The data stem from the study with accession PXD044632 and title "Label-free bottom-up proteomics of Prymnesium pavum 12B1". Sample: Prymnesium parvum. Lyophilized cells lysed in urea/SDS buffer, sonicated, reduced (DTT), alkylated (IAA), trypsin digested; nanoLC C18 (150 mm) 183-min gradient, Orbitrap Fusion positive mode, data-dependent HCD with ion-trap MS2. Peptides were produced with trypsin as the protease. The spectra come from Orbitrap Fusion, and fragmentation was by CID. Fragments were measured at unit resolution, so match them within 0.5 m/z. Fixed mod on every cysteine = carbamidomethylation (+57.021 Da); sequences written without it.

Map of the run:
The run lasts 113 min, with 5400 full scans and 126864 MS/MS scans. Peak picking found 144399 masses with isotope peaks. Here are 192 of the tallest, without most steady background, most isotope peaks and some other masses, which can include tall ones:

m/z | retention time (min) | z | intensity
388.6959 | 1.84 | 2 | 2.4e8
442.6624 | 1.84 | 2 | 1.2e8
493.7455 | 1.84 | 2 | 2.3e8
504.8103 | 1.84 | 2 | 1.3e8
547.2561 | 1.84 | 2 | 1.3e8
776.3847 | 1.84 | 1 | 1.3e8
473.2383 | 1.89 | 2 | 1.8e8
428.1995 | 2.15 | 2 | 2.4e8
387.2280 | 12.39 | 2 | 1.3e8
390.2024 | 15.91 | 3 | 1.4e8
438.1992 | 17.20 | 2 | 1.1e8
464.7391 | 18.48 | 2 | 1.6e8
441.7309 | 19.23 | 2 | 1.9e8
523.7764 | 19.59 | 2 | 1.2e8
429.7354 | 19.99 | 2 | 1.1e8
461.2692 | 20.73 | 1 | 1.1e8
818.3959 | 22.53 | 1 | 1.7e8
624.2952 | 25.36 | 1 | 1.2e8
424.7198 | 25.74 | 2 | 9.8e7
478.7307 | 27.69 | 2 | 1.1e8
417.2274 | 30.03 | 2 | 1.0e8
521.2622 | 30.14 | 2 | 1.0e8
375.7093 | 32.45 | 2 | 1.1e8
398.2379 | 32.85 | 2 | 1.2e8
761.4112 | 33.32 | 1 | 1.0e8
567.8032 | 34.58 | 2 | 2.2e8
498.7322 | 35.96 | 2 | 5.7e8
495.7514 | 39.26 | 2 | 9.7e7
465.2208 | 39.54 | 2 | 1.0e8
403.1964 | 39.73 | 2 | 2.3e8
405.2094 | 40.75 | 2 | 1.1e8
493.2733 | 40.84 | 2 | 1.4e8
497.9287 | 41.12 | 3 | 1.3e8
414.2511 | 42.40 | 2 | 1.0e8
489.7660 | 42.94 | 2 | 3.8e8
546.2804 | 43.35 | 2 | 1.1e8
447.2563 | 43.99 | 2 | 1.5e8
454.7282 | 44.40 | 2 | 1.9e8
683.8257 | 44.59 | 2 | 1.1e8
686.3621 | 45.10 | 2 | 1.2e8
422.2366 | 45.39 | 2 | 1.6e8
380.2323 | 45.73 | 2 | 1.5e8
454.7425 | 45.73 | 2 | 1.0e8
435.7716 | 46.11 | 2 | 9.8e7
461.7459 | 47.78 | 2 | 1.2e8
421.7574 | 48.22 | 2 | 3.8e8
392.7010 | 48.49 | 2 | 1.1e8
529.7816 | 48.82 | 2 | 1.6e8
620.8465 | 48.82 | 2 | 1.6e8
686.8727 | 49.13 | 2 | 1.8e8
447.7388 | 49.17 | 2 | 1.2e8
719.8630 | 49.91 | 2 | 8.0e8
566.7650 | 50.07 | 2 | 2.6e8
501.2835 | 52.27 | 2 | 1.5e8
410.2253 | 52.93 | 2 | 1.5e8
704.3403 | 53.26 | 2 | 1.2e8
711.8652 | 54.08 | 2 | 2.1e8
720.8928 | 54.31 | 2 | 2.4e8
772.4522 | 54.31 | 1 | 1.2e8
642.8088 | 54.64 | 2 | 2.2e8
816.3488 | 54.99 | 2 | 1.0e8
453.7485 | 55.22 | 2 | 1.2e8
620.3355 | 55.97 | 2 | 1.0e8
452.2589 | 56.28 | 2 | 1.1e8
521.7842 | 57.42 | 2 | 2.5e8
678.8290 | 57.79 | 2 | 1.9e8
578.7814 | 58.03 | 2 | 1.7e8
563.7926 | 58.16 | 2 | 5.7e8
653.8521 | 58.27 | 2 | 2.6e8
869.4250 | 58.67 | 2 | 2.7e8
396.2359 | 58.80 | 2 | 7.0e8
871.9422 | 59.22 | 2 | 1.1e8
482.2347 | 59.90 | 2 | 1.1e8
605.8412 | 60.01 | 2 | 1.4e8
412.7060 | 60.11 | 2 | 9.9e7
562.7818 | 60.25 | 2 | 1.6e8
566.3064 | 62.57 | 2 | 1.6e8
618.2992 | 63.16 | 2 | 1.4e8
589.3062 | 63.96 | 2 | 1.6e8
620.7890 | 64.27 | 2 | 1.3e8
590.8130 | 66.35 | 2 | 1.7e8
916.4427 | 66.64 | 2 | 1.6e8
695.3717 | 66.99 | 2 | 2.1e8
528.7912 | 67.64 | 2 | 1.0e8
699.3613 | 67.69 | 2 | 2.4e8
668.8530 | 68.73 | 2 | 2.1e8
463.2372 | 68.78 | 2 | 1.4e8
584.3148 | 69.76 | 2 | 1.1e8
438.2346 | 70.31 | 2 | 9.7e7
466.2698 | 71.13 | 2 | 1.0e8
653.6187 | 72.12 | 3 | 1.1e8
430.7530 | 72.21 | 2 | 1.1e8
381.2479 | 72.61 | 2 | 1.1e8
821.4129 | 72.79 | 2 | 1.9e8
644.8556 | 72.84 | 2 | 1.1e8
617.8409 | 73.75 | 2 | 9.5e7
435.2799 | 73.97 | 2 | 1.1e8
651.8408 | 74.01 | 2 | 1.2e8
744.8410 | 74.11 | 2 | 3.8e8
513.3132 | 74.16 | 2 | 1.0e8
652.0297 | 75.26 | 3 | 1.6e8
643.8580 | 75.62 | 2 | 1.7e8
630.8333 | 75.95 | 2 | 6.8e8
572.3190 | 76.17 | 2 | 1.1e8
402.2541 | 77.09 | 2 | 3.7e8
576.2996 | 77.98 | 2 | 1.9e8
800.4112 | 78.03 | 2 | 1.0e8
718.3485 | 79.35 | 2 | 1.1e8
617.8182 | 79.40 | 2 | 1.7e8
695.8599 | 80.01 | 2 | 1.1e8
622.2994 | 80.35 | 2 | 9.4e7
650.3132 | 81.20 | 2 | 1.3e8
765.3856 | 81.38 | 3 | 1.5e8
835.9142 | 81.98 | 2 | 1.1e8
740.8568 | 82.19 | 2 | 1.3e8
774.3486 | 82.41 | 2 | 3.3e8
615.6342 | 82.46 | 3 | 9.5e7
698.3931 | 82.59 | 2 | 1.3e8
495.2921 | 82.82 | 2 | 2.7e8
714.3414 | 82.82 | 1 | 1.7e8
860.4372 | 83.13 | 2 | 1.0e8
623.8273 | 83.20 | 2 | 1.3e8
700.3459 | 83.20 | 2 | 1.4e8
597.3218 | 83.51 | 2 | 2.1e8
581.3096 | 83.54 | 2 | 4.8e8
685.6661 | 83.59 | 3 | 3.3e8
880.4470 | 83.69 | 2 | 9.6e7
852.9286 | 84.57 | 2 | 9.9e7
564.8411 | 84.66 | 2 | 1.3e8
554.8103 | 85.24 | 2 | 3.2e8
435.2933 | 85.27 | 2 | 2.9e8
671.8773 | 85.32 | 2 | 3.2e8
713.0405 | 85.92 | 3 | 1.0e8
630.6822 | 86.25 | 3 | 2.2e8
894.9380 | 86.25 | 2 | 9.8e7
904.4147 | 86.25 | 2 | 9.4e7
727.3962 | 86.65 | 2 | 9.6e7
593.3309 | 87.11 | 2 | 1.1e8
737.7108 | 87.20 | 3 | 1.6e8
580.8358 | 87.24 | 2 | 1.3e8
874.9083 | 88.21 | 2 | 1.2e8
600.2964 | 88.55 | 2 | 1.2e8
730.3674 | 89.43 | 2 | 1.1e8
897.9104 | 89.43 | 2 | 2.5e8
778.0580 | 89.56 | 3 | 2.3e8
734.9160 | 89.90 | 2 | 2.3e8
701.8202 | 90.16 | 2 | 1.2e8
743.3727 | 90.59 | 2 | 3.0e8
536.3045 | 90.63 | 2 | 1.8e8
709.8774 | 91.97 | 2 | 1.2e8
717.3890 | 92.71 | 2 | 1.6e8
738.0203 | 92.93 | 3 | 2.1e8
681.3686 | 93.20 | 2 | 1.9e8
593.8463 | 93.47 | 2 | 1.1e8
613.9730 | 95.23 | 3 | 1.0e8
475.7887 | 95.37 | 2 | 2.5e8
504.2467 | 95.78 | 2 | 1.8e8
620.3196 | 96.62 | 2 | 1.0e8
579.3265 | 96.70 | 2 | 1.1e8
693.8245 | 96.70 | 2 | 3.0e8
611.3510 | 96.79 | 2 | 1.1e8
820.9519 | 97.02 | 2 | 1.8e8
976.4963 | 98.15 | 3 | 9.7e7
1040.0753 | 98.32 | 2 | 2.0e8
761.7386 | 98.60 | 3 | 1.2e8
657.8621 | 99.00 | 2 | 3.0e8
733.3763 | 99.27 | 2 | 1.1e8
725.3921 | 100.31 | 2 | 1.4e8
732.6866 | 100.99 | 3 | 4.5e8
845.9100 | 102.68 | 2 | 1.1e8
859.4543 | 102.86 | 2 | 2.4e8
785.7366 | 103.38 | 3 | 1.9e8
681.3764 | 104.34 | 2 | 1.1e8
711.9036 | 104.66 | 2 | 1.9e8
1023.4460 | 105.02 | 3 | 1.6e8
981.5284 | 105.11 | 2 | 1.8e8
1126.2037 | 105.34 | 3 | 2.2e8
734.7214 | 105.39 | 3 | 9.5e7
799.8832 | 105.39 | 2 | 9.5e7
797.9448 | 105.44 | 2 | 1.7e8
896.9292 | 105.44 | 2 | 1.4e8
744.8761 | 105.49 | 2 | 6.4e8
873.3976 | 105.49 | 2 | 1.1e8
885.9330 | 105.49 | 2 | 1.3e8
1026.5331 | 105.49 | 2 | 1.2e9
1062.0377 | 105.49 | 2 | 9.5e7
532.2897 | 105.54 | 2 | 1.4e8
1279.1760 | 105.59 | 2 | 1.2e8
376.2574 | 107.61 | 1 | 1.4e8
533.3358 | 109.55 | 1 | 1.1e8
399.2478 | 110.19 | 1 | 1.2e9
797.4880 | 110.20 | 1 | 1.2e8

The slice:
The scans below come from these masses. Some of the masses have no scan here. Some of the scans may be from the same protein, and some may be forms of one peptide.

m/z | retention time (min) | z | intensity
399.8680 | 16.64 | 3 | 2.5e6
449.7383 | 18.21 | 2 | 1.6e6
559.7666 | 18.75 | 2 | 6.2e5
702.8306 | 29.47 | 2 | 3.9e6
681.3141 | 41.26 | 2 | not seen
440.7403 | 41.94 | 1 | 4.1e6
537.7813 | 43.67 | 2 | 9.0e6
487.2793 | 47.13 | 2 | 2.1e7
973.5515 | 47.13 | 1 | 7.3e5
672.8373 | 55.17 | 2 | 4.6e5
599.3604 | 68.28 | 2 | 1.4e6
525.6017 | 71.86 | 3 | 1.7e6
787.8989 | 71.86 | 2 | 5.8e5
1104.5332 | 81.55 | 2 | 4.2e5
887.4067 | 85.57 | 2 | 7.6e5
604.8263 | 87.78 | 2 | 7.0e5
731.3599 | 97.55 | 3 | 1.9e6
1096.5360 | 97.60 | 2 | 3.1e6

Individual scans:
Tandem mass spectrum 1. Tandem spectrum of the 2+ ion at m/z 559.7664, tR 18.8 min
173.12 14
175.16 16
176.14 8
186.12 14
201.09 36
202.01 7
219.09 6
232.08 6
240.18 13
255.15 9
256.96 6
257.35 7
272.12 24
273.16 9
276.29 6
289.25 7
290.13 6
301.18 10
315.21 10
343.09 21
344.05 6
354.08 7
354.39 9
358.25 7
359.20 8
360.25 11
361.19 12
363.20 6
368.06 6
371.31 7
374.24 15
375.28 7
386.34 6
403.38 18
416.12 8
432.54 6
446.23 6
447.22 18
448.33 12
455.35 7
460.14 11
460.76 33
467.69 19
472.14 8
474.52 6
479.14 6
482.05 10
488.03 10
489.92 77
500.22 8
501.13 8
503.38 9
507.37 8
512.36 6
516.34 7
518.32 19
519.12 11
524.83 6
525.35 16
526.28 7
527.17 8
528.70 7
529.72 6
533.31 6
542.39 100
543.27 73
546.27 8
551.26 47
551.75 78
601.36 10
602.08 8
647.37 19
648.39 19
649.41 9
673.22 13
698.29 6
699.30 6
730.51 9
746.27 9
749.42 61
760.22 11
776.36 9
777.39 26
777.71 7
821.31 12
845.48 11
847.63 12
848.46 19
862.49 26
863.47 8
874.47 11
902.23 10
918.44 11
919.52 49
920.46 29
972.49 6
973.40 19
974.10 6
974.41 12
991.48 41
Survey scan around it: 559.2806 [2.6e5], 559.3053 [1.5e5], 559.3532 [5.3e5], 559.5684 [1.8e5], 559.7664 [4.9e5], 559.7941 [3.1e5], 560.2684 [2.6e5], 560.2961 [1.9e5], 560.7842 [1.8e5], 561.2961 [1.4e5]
Ion assignments: 173.12: a2, 201.09: b2, 272.12: b3, 289.25: y3, 315.21: a4, 343.09: b4, 360.25: y4, 447.22: y5, 472.14: b5, 500.22: y6-H2O, 518.32: y6, 551.26: prec-H2O 2+, 551.75: prec-NH3 2+, 601.36: b6, 647.37: y7, 776.36: y8, 918.44: y10, 972.49: b11
Suggested sequence: AEAAEEASAAAK
Confidence in the match: firm
Protein: Uncharacterized protein (AB1Y20_006950, A0AB34J362)

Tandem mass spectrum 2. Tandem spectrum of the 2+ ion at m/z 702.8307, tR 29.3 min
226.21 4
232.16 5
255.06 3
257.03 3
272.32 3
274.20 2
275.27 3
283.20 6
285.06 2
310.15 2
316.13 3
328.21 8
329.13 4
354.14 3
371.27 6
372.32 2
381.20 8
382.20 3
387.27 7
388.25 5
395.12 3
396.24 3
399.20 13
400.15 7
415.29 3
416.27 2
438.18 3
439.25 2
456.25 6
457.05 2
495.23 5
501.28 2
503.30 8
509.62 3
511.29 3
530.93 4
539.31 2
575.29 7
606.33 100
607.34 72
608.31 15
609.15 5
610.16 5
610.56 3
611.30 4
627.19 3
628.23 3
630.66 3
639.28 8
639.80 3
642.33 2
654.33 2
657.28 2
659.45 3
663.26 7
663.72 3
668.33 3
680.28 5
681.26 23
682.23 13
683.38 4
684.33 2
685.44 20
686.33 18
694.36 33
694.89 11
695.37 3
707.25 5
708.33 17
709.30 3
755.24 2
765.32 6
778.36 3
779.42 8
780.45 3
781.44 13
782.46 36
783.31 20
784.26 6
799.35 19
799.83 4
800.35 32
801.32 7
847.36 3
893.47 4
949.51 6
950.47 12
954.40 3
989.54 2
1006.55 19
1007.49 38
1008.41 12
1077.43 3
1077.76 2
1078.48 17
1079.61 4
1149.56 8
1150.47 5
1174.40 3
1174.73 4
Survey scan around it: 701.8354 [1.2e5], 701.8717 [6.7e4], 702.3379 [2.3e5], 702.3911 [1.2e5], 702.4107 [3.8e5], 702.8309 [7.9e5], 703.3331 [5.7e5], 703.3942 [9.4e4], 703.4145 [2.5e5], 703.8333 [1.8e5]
Ion assignments: 232.16: y2, 310.15: b5-H2O, 328.21: b5, 371.27: a6, 381.20: b6-H2O, 399.20: b6, 456.25: b7, 457.05: b7 isotope, 495.23: b8-H2O, 606.33: y6, 639.28: y15 2+, 680.28: b10-H2O, 681.26: b10-NH3, 682.23: b10-NH3 isotope, 778.36: y8, 781.44: b11-H2O, 782.46: b11-NH3, 783.31: b11-NH3 isotope, 799.35: b11, 949.51: y10, 1006.55: y11
Suggested sequence: GAGAAAGGNATPGGYGR
Confidence in the match: firm
Protein: CSD domain-containing protein (AB1Y20_019021, A0AB34JT52)

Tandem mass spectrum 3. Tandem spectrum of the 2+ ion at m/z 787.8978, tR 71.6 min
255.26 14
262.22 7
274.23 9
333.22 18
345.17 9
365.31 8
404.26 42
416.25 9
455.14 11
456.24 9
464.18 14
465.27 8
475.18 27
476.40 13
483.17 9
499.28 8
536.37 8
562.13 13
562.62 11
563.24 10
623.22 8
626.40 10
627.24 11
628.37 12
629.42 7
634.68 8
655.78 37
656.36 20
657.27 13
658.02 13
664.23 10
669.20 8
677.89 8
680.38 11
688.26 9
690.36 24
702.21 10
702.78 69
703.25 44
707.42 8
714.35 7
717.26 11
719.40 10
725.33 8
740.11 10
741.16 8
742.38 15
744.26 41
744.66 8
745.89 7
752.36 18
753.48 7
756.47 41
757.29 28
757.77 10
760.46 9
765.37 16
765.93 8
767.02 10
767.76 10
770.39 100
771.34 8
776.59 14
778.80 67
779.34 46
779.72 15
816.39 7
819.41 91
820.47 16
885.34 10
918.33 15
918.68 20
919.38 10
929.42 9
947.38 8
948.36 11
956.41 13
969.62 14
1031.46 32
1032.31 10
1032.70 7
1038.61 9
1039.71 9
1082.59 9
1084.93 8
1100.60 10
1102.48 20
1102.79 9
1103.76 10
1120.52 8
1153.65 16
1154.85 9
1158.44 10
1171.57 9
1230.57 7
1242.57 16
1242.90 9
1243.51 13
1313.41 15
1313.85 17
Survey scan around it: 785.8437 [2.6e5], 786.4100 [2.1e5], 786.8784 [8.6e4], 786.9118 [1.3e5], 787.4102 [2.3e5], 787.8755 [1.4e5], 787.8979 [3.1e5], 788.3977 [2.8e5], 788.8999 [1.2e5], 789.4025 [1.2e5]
Ion assignments: 262.22: y2, 274.23: b3, 333.22: y3, 345.17: b4, 404.26: y4, 455.14: b5-H2O, 475.18: y5, 562.13: y6, 677.89: y14-H2O 2+, 690.36: y7, 756.47: b8, 778.80: prec-H2O 2+, 819.41: y8, 820.47: y8 isotope, 885.34: b9, 918.33: y9, 1031.46: y10, 1032.31: y10 isotope, 1082.59: b11-H2O, 1100.60: b11, 1102.48: y11, 1153.65: b12-H2O, 1171.57: b12, 1230.57: y12, 1242.57: b13, 1313.85: b14
Suggested sequence: MAAAQALVEQSAAASR
Confidence in the match: firm
Protein: Uncharacterized protein (AB1Y20_006950, A0AB34J362)

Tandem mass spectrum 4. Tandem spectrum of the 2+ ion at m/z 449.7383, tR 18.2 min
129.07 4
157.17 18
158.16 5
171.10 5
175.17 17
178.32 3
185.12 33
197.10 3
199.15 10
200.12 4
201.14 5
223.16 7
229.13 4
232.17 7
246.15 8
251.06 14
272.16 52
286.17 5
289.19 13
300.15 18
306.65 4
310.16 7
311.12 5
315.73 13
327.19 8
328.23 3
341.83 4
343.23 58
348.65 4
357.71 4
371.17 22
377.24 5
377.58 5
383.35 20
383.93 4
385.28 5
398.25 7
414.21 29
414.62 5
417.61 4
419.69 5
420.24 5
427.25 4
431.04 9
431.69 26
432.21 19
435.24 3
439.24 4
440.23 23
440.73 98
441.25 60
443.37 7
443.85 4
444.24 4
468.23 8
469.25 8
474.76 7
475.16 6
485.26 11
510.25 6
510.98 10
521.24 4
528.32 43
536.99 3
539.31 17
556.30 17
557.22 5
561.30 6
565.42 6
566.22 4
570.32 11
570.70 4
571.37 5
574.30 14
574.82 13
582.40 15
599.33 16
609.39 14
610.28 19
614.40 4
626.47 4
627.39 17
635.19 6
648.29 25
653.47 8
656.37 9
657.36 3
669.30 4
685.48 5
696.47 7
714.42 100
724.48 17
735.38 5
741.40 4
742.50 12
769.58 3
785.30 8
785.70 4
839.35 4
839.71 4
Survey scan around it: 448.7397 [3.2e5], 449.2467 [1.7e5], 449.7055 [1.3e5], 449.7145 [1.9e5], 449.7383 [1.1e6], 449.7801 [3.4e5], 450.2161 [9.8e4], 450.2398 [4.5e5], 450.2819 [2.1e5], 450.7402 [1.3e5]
Ion assignments: 157.17: a2 or y1-H2O, 175.17: y1, 185.12: b2, 272.16: y2 or a3, 300.15: b3, 343.23: y3, 371.17: b4, 414.21: y4, 440.73: prec-H2O 2+, 468.23: b5-NH3, 485.26: b5, 528.32: y5, 539.31: b6-NH3, 556.30: b6, 557.22: b6 isotope, 599.33: y6, 609.39: b7-H2O, 610.28: b7-NH3, 627.39: b7, 714.42: y7, 724.48: b8, 785.30: y8
Suggested sequence: LADANAAPR
Confidence in the match: firm
Protein: Uncharacterized protein (AB1Y20_006950, A0AB34J362)

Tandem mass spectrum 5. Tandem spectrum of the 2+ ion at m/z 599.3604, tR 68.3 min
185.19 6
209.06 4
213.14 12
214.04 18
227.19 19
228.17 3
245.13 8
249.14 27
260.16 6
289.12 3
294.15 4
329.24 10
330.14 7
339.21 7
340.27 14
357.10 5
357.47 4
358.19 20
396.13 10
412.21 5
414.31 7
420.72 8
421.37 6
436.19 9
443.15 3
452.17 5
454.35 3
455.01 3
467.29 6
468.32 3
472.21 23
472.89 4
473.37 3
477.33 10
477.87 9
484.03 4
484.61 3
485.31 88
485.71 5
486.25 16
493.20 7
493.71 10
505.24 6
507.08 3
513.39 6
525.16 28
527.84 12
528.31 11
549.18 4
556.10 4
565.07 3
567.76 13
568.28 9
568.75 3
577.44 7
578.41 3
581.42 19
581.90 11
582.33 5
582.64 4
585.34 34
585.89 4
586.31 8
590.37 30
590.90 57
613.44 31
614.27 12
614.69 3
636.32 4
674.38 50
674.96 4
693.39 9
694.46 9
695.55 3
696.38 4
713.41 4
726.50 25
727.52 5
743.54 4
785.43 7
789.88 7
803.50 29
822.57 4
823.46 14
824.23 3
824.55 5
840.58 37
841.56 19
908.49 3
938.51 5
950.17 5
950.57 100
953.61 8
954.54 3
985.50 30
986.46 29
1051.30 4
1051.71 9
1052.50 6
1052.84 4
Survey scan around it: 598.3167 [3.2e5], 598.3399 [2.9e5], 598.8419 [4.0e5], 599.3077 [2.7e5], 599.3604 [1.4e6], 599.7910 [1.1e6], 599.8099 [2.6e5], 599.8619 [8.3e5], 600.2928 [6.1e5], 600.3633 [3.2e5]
Ion assignments: 227.19: b2-H2O, 245.13: b2, 260.16: y2, 340.27: b3-H2O, 358.19: b3, 420.72: y7 2+, 467.29: y4-H2O, 472.21: b4, 477.33: y8 2+, 485.31: y4, 527.84: y9 2+, 568.28: b5-NH3, 585.34: b5, 590.37: prec-H2O 2+, 613.44: y5, 614.27: y5 isotope, 696.38: b6-NH3, 713.41: b6, 726.50: y6, 727.52: y6 isotope, 822.57: y7-H2O, 840.58: y7, 841.56: y7 isotope, 938.51: b8, 953.61: y8, 954.54: y8 isotope, 1051.71: b9
Suggested sequence: (ac)-TTLNLKPQIK
Confidence in the match: firm
Protein: Dynein light chain (AB1Y20_003023, A0AB34JCM3)

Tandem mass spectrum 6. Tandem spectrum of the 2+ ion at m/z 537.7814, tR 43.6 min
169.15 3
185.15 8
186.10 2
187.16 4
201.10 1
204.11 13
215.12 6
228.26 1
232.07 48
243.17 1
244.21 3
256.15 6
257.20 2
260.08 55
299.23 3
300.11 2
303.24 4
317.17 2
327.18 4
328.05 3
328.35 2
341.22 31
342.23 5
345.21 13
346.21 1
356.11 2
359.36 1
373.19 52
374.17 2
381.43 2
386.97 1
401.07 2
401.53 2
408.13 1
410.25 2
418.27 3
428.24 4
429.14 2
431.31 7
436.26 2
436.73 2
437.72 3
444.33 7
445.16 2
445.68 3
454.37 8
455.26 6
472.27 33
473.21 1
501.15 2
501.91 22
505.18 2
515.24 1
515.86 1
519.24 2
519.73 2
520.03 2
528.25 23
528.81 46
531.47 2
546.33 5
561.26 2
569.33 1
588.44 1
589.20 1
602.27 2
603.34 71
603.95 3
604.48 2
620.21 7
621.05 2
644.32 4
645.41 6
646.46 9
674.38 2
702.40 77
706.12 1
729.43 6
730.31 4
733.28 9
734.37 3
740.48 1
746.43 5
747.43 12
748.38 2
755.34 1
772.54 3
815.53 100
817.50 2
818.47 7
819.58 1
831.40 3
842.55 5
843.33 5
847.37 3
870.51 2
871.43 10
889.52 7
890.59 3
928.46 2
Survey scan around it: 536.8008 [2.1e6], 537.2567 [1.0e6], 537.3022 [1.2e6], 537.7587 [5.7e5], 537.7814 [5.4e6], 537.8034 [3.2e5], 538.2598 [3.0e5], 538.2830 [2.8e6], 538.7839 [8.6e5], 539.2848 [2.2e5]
Ion assignments: 187.16: y2-NH3, 204.11: y2, 232.07: a2, 260.08: b2, 303.24: y3, 345.21: a3, 373.19: b3, 431.31: y5, 444.33: a4, 472.27: b4, 473.21: b4 isotope, 528.25: y6-H2O, 528.81: prec-H2O 2+, 546.33: y6, 603.34: y7, 644.32: b6, 702.40: y8, 815.53: y9, 871.43: b9
Suggested sequence: CVIVGDGAVGK
Confidence in the match: firm
Protein: Uncharacterized protein (AB1Y20_012875, A0AB34ILZ6)

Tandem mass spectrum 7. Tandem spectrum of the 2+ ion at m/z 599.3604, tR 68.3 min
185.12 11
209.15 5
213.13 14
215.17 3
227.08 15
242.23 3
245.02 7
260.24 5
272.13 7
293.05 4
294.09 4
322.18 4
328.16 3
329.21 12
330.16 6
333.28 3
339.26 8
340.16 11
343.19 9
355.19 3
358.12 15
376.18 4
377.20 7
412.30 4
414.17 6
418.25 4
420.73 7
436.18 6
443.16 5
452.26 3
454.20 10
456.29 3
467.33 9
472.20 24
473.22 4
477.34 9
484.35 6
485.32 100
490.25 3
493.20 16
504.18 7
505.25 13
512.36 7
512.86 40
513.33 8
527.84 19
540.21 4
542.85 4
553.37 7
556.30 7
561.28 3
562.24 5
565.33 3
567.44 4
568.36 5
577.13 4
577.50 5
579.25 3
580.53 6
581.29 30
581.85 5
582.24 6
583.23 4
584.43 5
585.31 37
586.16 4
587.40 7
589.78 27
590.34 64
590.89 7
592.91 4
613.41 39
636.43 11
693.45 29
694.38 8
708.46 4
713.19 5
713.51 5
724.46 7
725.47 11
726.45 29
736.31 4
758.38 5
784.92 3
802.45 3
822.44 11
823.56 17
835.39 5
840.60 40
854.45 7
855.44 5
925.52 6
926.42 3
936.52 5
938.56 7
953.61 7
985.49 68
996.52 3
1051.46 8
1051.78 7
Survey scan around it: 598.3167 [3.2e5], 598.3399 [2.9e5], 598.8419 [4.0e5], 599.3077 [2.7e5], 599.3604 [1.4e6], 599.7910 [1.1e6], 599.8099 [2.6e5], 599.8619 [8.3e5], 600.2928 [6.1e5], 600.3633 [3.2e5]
Same precursor as scan 5 and at about the same time. The peaks in common include that scan's y2, y4, y5, y6, y7, y8, y8 2+ and y9 2+.
Ion assignments: 227.08: b2-H2O, 245.02: b2, 260.24: y2, 340.16: b3-H2O, 358.12: b3, 454.20: b4-H2O, 467.33: y4-H2O, 472.20: b4, 473.22: b4 isotope, 477.34: y8 2+, 485.32: y4, 527.84: y9 2+, 568.36: b5-NH3, 585.31: b5, 586.16: b5 isotope, 590.34: prec-H2O 2+, 613.41: y5, 713.51: b6, 726.45: y6, 823.56: y7-NH3, 840.60: y7, 938.56: b8, 953.61: y8, 1051.46: b9
Suggested sequence: (ac)-TTLNLKPQIK
Confidence in the match: firm
Protein: Dynein light chain (AB1Y20_003023, A0AB34JCM3)

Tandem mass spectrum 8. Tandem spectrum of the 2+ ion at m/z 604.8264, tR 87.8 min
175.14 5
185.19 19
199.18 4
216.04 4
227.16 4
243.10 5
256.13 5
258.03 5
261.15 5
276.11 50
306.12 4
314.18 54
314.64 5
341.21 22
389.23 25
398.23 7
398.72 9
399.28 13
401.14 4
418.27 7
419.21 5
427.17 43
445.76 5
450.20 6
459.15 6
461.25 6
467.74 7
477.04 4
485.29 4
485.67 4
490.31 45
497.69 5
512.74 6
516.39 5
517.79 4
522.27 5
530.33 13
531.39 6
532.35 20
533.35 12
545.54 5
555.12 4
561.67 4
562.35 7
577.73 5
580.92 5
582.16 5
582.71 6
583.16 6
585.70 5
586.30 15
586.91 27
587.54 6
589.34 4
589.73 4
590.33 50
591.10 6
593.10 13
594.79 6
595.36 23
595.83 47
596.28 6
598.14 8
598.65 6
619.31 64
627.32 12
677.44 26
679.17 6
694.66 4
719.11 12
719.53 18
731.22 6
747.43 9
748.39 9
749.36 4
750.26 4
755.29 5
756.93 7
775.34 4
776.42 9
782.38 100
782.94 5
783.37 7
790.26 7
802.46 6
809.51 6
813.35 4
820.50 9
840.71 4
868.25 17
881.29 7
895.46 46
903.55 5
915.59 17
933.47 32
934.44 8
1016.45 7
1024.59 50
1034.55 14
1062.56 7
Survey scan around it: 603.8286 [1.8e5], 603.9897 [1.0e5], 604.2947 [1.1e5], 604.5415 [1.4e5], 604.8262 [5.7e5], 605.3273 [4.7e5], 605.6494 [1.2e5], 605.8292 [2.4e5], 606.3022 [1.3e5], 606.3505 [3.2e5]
Ion assignments: 175.14: y1, 185.19: b2, 276.11: y2, 314.18: b3, 389.23: y3, 399.28: a4, 427.17: b4, 490.31: y4, 562.35: a5, 590.33: b5, 595.83: prec-H2O 2+, 619.31: y5, 782.38: y6, 802.46: b7-H2O, 820.50: b7, 895.46: y7, 933.47: b8, 934.44: b8 isotope, 1016.45: b9-H2O, 1024.59: y8, 1034.55: b9
Suggested sequence: ALELYETLTR
Confidence in the match: firm
Protein: Uncharacterized protein (AB1Y20_006950, A0AB34J362)

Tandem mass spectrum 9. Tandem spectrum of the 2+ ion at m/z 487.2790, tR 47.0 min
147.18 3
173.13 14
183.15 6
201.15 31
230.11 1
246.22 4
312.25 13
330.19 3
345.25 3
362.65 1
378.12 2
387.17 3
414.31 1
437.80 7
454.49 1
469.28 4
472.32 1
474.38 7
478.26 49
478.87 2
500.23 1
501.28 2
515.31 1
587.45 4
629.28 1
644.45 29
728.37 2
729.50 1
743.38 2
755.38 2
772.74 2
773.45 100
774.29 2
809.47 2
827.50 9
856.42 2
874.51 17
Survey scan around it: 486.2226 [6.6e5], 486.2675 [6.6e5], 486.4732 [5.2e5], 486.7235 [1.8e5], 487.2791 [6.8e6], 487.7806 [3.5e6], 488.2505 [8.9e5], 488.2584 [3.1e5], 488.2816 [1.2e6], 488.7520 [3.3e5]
Ion assignments: 147.18: y1, 173.13: a2, 183.15: b2-H2O, 201.15: b2, 246.22: y2, 312.25: b3-H2O, 330.19: b3, 345.25: y3, 387.17: b4, 437.80: y8 2+, 474.38: y4, 478.26: prec-H2O 2+, 587.45: y5, 644.45: y6, 728.37: b7, 729.50: b7 isotope, 755.38: y7-H2O, 773.45: y7, 774.29: y7 isotope, 809.47: b8-H2O, 827.50: b8, 874.51: y8
Suggested sequence: VTEGLEVVK
Confidence in the match: firm
Protein: Peptidyl-prolyl cis-trans isomerase (AB1Y20_016250, A0AB34IET4)

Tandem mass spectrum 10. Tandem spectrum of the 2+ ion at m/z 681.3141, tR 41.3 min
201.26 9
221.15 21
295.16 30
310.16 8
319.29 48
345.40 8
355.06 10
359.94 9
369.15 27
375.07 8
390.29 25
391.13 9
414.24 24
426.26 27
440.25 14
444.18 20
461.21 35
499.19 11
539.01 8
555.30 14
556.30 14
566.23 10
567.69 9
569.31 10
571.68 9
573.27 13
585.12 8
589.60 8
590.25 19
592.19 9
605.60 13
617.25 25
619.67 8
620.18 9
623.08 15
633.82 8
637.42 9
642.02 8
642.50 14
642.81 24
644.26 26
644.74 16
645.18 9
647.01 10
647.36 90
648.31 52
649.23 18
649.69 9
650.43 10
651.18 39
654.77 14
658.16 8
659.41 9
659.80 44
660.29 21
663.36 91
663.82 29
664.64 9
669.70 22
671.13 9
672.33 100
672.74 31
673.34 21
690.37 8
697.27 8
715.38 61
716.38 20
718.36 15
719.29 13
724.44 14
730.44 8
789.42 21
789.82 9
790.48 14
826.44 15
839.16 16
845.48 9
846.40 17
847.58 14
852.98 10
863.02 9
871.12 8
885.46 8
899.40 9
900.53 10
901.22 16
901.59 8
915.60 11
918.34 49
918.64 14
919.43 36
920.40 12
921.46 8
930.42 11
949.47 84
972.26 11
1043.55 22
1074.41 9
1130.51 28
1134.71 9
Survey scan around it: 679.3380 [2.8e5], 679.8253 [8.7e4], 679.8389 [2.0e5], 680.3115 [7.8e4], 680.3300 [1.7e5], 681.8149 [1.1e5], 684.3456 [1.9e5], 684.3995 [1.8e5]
Ion assignments: 319.29: y3, 390.29: y4, 391.13: y4 isotope, 426.26: b5-H2O, 444.18: b5, 461.21: y5, 555.30: b6-H2O, 573.27: b6, 590.25: y6, 644.26: b7, 647.36: y7, 672.33: prec-H2O 2+, 715.38: b8, 716.38: b8 isotope, 718.36: y8, 789.42: y9, 918.34: y10, 1043.55: b12, 1130.51: b13
Suggested sequence: SGEAVEAAGEAASGR
Confidence in the match: firm
Protein: Uncharacterized protein (AB1Y20_006950, A0AB34J362)

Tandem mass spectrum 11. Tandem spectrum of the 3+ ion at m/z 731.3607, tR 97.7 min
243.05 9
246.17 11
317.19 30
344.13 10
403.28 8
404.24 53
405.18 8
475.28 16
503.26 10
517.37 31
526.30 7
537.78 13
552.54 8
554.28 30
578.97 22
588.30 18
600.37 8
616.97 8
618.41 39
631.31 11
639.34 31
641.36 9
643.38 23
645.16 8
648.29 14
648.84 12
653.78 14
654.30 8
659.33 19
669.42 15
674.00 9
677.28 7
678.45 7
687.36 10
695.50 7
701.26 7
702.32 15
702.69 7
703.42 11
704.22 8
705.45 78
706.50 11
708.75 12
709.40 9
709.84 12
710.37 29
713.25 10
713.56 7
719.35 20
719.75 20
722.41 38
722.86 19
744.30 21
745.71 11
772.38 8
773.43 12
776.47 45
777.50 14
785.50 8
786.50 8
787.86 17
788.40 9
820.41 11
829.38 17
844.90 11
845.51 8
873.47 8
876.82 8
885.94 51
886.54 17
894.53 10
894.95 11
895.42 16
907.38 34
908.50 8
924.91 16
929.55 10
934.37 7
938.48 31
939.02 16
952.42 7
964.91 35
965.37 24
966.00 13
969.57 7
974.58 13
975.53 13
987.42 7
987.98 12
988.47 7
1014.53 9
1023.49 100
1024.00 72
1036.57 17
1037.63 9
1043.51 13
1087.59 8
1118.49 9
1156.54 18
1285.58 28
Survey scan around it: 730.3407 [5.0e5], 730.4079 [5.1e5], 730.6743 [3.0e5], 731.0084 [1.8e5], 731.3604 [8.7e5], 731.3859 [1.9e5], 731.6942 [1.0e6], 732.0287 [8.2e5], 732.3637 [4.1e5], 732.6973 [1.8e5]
Ion assignments: 243.05: b2, 246.17: y2, 317.19: y3, 344.13: b3, 404.24: y4, 405.18: y4 isotope, 517.37: y5, 526.30: a5, 554.28: b5, 578.97: b11 2+, 600.37: y6-H2O, 618.41: y6, 641.36: b6, 643.38: b12 2+, 687.36: y7-H2O, 705.45: y7, 706.50: y7 isotope, 708.75: b13 2+, 710.37: b7-H2O, 744.30: b14 2+, 776.47: y8, 777.50: y8 isotope, 787.86: b15 2+, 829.38: a8 or b16-H2O 2+, 885.94: b17-H2O 2+, 895.42: b17 2+, 907.38: y9, 908.50: y9 isotope, 924.91: y18 2+, 929.55: b18-H2O 2+, 938.48: b18 2+, 964.91: b19-H2O 2+, 1023.49: b20 2+, 1036.57: y10, 1037.63: y10 isotope, 1043.51: b10, 1156.54: b11, 1285.58: b12
Suggested sequence: NQTPISSEEGLEMASTISAVK
Confidence in the match: firm
Protein: Uncharacterized protein (AB1Y20_012875, A0AB34ILZ6)

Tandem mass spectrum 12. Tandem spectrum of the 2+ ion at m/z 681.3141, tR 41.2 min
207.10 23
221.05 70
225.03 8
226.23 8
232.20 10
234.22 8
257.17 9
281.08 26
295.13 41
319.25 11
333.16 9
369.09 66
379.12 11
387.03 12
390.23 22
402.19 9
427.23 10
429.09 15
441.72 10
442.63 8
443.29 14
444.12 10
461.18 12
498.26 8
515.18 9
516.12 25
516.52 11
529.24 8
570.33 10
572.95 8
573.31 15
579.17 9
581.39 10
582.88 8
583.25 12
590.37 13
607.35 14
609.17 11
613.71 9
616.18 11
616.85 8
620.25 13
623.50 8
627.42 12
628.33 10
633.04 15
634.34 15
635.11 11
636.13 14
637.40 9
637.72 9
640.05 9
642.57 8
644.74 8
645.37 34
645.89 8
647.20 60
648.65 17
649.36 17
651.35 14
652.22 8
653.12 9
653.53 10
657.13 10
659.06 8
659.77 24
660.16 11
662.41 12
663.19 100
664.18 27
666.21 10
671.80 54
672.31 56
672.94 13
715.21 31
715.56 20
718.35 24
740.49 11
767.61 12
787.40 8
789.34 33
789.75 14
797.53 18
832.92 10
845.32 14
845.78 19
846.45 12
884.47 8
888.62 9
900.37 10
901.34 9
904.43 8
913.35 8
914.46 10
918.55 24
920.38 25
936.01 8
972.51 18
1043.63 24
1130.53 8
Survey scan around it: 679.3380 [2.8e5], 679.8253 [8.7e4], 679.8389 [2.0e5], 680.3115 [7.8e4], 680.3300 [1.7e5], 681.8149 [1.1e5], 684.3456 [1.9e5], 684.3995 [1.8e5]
Same precursor as scan 10 and at about the same time. Recurring here: that scan's y3, y4, y5, y6, y7, y8, y9 and y10.
Ion assignments: 232.20: y2, 319.25: y3, 390.23: y4, 443.29: y5-H2O, 461.18: y5, 573.31: b6, 590.37: y6, 647.20: y7, 672.31: prec-H2O 2+, 715.21: b8, 718.35: y8, 789.34: y9, 884.47: b10-NH3, 918.55: y10, 972.51: b11, 1043.63: b12, 1130.53: b13
Suggested sequence: SGEAVEAAGEAASGR
Confidence in the match: firm
Protein: Uncharacterized protein (AB1Y20_006950, A0AB34J362)

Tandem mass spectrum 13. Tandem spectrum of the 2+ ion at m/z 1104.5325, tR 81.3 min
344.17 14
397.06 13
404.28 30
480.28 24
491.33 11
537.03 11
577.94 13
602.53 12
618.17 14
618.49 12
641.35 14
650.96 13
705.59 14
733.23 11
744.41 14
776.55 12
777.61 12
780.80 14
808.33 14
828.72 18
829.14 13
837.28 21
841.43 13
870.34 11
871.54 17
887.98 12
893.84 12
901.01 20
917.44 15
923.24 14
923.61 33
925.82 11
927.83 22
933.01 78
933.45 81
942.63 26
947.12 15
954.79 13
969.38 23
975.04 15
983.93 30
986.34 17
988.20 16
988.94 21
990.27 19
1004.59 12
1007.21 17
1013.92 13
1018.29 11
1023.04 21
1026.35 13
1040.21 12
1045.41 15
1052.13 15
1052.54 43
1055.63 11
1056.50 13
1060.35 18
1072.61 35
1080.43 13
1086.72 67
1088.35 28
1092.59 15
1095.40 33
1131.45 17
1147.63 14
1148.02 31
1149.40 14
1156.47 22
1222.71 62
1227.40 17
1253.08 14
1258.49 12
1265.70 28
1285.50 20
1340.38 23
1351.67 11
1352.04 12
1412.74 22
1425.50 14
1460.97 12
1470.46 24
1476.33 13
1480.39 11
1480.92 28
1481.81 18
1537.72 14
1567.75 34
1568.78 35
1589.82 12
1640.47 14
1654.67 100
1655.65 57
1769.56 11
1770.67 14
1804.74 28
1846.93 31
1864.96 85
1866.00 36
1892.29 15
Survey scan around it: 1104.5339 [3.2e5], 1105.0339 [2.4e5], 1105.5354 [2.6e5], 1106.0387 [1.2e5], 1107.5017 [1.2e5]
Against scan 11, this peptide measures about 15.99 Da heavier. The peaks in common include scan 11's b3, b6, b11, b12, y4, y6, y7 and y8. Shifted by that mass: that scan's y9 to 923.61, y10 to 1052.54.
Ion assignments: 344.17: b3, 404.28: y4, 618.17: y6, 641.35: b6, 705.59: y7, 776.55: y8, 923.61: y9, 933.45: y18 2+, 969.38: b9-NH3, 983.93: y19 2+, 986.34: b9, 1052.54: y10, 1095.40: prec-H2O 2+, 1147.63: y11-H2O, 1156.47: b11, 1222.71: y12, 1285.50: b12, 1351.67: y13, 1480.92: y14, 1481.81: y14 isotope, 1567.75: y15, 1568.78: y15 isotope, 1654.67: y16, 1655.65: y16 isotope, 1804.74: b17, 1864.96: y18, 1866.00: y18 isotope
Suggested sequence: NQTPISSEEGLEM(ox)ASTISAVK
Confidence in the match: firm
Protein: Uncharacterized protein (AB1Y20_012875, A0AB34ILZ6)

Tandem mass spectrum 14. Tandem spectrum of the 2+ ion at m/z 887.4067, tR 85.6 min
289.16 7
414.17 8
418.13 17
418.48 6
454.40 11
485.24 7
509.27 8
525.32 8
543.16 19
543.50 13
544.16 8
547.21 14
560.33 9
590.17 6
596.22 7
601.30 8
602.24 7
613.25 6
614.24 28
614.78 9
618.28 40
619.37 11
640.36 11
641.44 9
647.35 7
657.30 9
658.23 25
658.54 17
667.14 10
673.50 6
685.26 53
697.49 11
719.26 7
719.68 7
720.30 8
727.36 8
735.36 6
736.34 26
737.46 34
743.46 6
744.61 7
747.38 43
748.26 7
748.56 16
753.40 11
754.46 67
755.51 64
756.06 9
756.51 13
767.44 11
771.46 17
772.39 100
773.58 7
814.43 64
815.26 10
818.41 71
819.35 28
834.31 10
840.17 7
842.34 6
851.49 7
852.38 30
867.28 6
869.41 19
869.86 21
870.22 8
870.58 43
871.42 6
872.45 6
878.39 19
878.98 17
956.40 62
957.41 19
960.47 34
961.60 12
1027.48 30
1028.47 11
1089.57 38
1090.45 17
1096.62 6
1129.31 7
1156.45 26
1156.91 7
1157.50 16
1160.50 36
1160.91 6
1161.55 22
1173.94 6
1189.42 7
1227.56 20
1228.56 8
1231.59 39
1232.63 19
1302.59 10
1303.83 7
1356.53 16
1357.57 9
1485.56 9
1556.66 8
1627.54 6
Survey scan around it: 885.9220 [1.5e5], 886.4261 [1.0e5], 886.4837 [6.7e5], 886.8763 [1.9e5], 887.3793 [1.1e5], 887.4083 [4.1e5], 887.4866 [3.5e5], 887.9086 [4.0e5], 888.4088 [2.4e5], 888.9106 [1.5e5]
Ion assignments: 289.16: y3, 418.13: y4, 525.32: b6-H2O, 543.16: b6, 547.21: y5, 596.22: b7-H2O, 601.30: y6-NH3, 614.24: b7, 618.28: y6, 619.37: y6 isotope, 657.30: a8, 685.26: b8, 747.38: y7, 748.26: y7 isotope, 814.43: b9, 815.26: b9 isotope, 818.41: y8, 819.35: y8 isotope, 852.38: y18 2+, 867.28: b10-H2O, 878.39: prec-H2O 2+, 956.40: b11, 957.41: b11 isotope, 960.47: y10, 961.60: y10 isotope, 1027.48: b12, 1028.47: b12 isotope, 1089.57: y11, 1090.45: y11 isotope, 1156.45: b13, 1160.50: y12, 1227.56: b14, 1228.56: b14 isotope, 1231.59: y13, 1232.63: y13 isotope, 1302.59: y14, 1356.53: b15, 1357.57: b15 isotope, 1485.56: b16, 1556.66: b17
Suggested sequence: AEAEAAAAEAAAEAEEAAK
Confidence in the match: firm
Protein: Uncharacterized protein (AB1Y20_006950, A0AB34J362)

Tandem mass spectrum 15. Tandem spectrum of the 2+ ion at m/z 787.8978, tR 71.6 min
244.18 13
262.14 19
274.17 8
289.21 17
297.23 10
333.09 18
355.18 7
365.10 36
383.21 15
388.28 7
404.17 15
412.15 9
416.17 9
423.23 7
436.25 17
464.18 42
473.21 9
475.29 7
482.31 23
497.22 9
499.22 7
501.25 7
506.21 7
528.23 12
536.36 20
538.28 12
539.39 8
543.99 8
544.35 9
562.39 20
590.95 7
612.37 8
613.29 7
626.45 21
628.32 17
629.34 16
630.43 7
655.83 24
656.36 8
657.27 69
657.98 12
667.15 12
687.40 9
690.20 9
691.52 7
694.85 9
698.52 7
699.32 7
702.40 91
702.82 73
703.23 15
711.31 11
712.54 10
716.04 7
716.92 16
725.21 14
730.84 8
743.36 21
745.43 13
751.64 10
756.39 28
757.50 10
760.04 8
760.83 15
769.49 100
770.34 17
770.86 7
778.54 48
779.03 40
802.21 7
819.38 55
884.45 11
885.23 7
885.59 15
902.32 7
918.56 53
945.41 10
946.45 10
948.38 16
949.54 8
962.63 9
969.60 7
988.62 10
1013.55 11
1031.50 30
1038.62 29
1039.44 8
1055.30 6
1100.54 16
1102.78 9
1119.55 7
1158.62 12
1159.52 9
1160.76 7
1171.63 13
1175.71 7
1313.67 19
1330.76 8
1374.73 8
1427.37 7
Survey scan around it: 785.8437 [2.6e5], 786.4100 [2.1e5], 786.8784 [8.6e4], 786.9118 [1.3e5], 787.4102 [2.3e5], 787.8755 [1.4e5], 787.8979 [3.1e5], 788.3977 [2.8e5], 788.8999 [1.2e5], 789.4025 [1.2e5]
Same precursor as scan 3 and at about the same time. Shared peaks include scan 3's y3, y4, y5, y6, y7, y8, y9 and y10.
Ion assignments: 262.14: y2, 274.17: b3, 333.09: y3, 404.17: y4, 473.21: b5, 475.29: y5, 544.35: b6 or y6-H2O, 562.39: y6, 657.27: b7, 690.20: y7, 756.39: b8, 757.50: b8 isotope, 778.54: prec-H2O 2+, 819.38: y8, 918.56: y9, 1013.55: b10 or y10-H2O, 1031.50: y10, 1100.54: b11, 1171.63: b12, 1313.67: b14
Suggested sequence: MAAAQALVEQSAAASR
Confidence in the match: firm
Protein: Uncharacterized protein (AB1Y20_006950, A0AB34J362)

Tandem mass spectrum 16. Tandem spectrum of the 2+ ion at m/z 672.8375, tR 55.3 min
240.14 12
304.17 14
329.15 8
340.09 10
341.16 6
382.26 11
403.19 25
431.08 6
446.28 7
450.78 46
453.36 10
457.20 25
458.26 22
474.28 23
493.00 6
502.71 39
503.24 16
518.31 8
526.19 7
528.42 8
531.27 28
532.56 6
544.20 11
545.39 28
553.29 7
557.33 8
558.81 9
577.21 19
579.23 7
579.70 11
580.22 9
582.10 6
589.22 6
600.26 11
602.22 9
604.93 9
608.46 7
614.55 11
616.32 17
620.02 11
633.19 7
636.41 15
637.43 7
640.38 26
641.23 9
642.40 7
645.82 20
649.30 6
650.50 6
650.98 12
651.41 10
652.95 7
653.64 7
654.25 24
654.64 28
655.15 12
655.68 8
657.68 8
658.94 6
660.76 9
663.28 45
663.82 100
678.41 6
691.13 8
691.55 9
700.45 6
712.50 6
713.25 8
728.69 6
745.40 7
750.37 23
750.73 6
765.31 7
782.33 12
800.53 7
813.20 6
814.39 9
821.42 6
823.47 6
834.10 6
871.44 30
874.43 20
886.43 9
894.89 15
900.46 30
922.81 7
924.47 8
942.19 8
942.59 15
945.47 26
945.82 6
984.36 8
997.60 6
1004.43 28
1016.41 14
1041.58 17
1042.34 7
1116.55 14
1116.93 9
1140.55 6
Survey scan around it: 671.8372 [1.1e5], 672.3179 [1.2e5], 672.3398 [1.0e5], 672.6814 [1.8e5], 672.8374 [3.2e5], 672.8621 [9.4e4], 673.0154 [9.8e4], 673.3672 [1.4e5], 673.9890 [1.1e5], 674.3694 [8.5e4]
Ion assignments: 304.17: y2, 329.15: b4, 382.26: b5-H2O, 403.19: y3, 457.20: y4-NH3, 474.28: y4, 545.39: y5, 600.26: b7, 616.32: y6, 663.82: prec-H2O 2+, 745.40: y7, 782.33: b9-H2O, 800.53: b9, 871.44: b10, 874.43: y8, 924.47: b11-H2O, 942.59: b11, 945.47: y9, 1016.41: y10, 1041.58: b12
Suggested sequence: AASVAAEEAAAVER
Confidence in the match: firm
Protein: Uncharacterized protein (AB1Y20_006950, A0AB34J362)

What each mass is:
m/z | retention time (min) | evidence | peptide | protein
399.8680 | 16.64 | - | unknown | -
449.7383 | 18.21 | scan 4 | LADANAAPR | Uncharacterized protein (A0AB34J362)
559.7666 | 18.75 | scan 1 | AEAAEEASAAAK | Uncharacterized protein (A0AB34J362)
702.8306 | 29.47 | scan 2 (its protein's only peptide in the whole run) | GAGAAAGGNATPGGYGR | CSD domain-containing protein (A0AB34JT52) (rests on one peptide)
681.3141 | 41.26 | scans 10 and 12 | SGEAVEAAGEAASGR | Uncharacterized protein (A0AB34J362)
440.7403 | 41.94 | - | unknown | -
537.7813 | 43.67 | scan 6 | CVIVGDGAVGK | Uncharacterized protein (A0AB34ILZ6)
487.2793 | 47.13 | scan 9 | VTEGLEVVK | Peptidyl-prolyl cis-trans isomerase (A0AB34IET4)
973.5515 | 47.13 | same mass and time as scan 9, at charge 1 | VTEGLEVVK | Peptidyl-prolyl cis-trans isomerase (A0AB34IET4)
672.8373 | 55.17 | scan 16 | AASVAAEEAAAVER | Uncharacterized protein (A0AB34J362)
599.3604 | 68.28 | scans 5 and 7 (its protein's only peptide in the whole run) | (ac)-TTLNLKPQIK | Dynein light chain (A0AB34JCM3) (rests on one peptide)
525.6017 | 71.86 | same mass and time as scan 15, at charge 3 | MAAAQALVEQSAAASR | Uncharacterized protein (A0AB34J362)
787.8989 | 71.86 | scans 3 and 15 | MAAAQALVEQSAAASR | Uncharacterized protein (A0AB34J362)
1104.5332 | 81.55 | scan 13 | NQTPISSEEGLEM(ox)ASTISAVK | Uncharacterized protein (A0AB34ILZ6)
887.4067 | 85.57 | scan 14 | AEAEAAAAEAAAEAEEAAK | Uncharacterized protein (A0AB34J362)
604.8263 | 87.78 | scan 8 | ALELYETLTR | Uncharacterized protein (A0AB34J362)
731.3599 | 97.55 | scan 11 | NQTPISSEEGLEMASTISAVK | Uncharacterized protein (A0AB34ILZ6)
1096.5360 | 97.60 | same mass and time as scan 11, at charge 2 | NQTPISSEEGLEMASTISAVK | Uncharacterized protein (A0AB34ILZ6)

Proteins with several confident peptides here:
- Scans 1, 3, 4, 8, 10, 12, 14, 15 and 16: 7 peptides of Uncharacterized protein (AB1Y20_006950, A0AB34J362). These scans cover residues 68-77, 287-314, 483-515, 618-632 and 876-884 of its 888 residues.
- Scans 6, 11 and 13: 2 peptides of Uncharacterized protein (AB1Y20_012875, A0AB34ILZ6). These scans cover residues 9-19 and 136-156 of its 196 residues.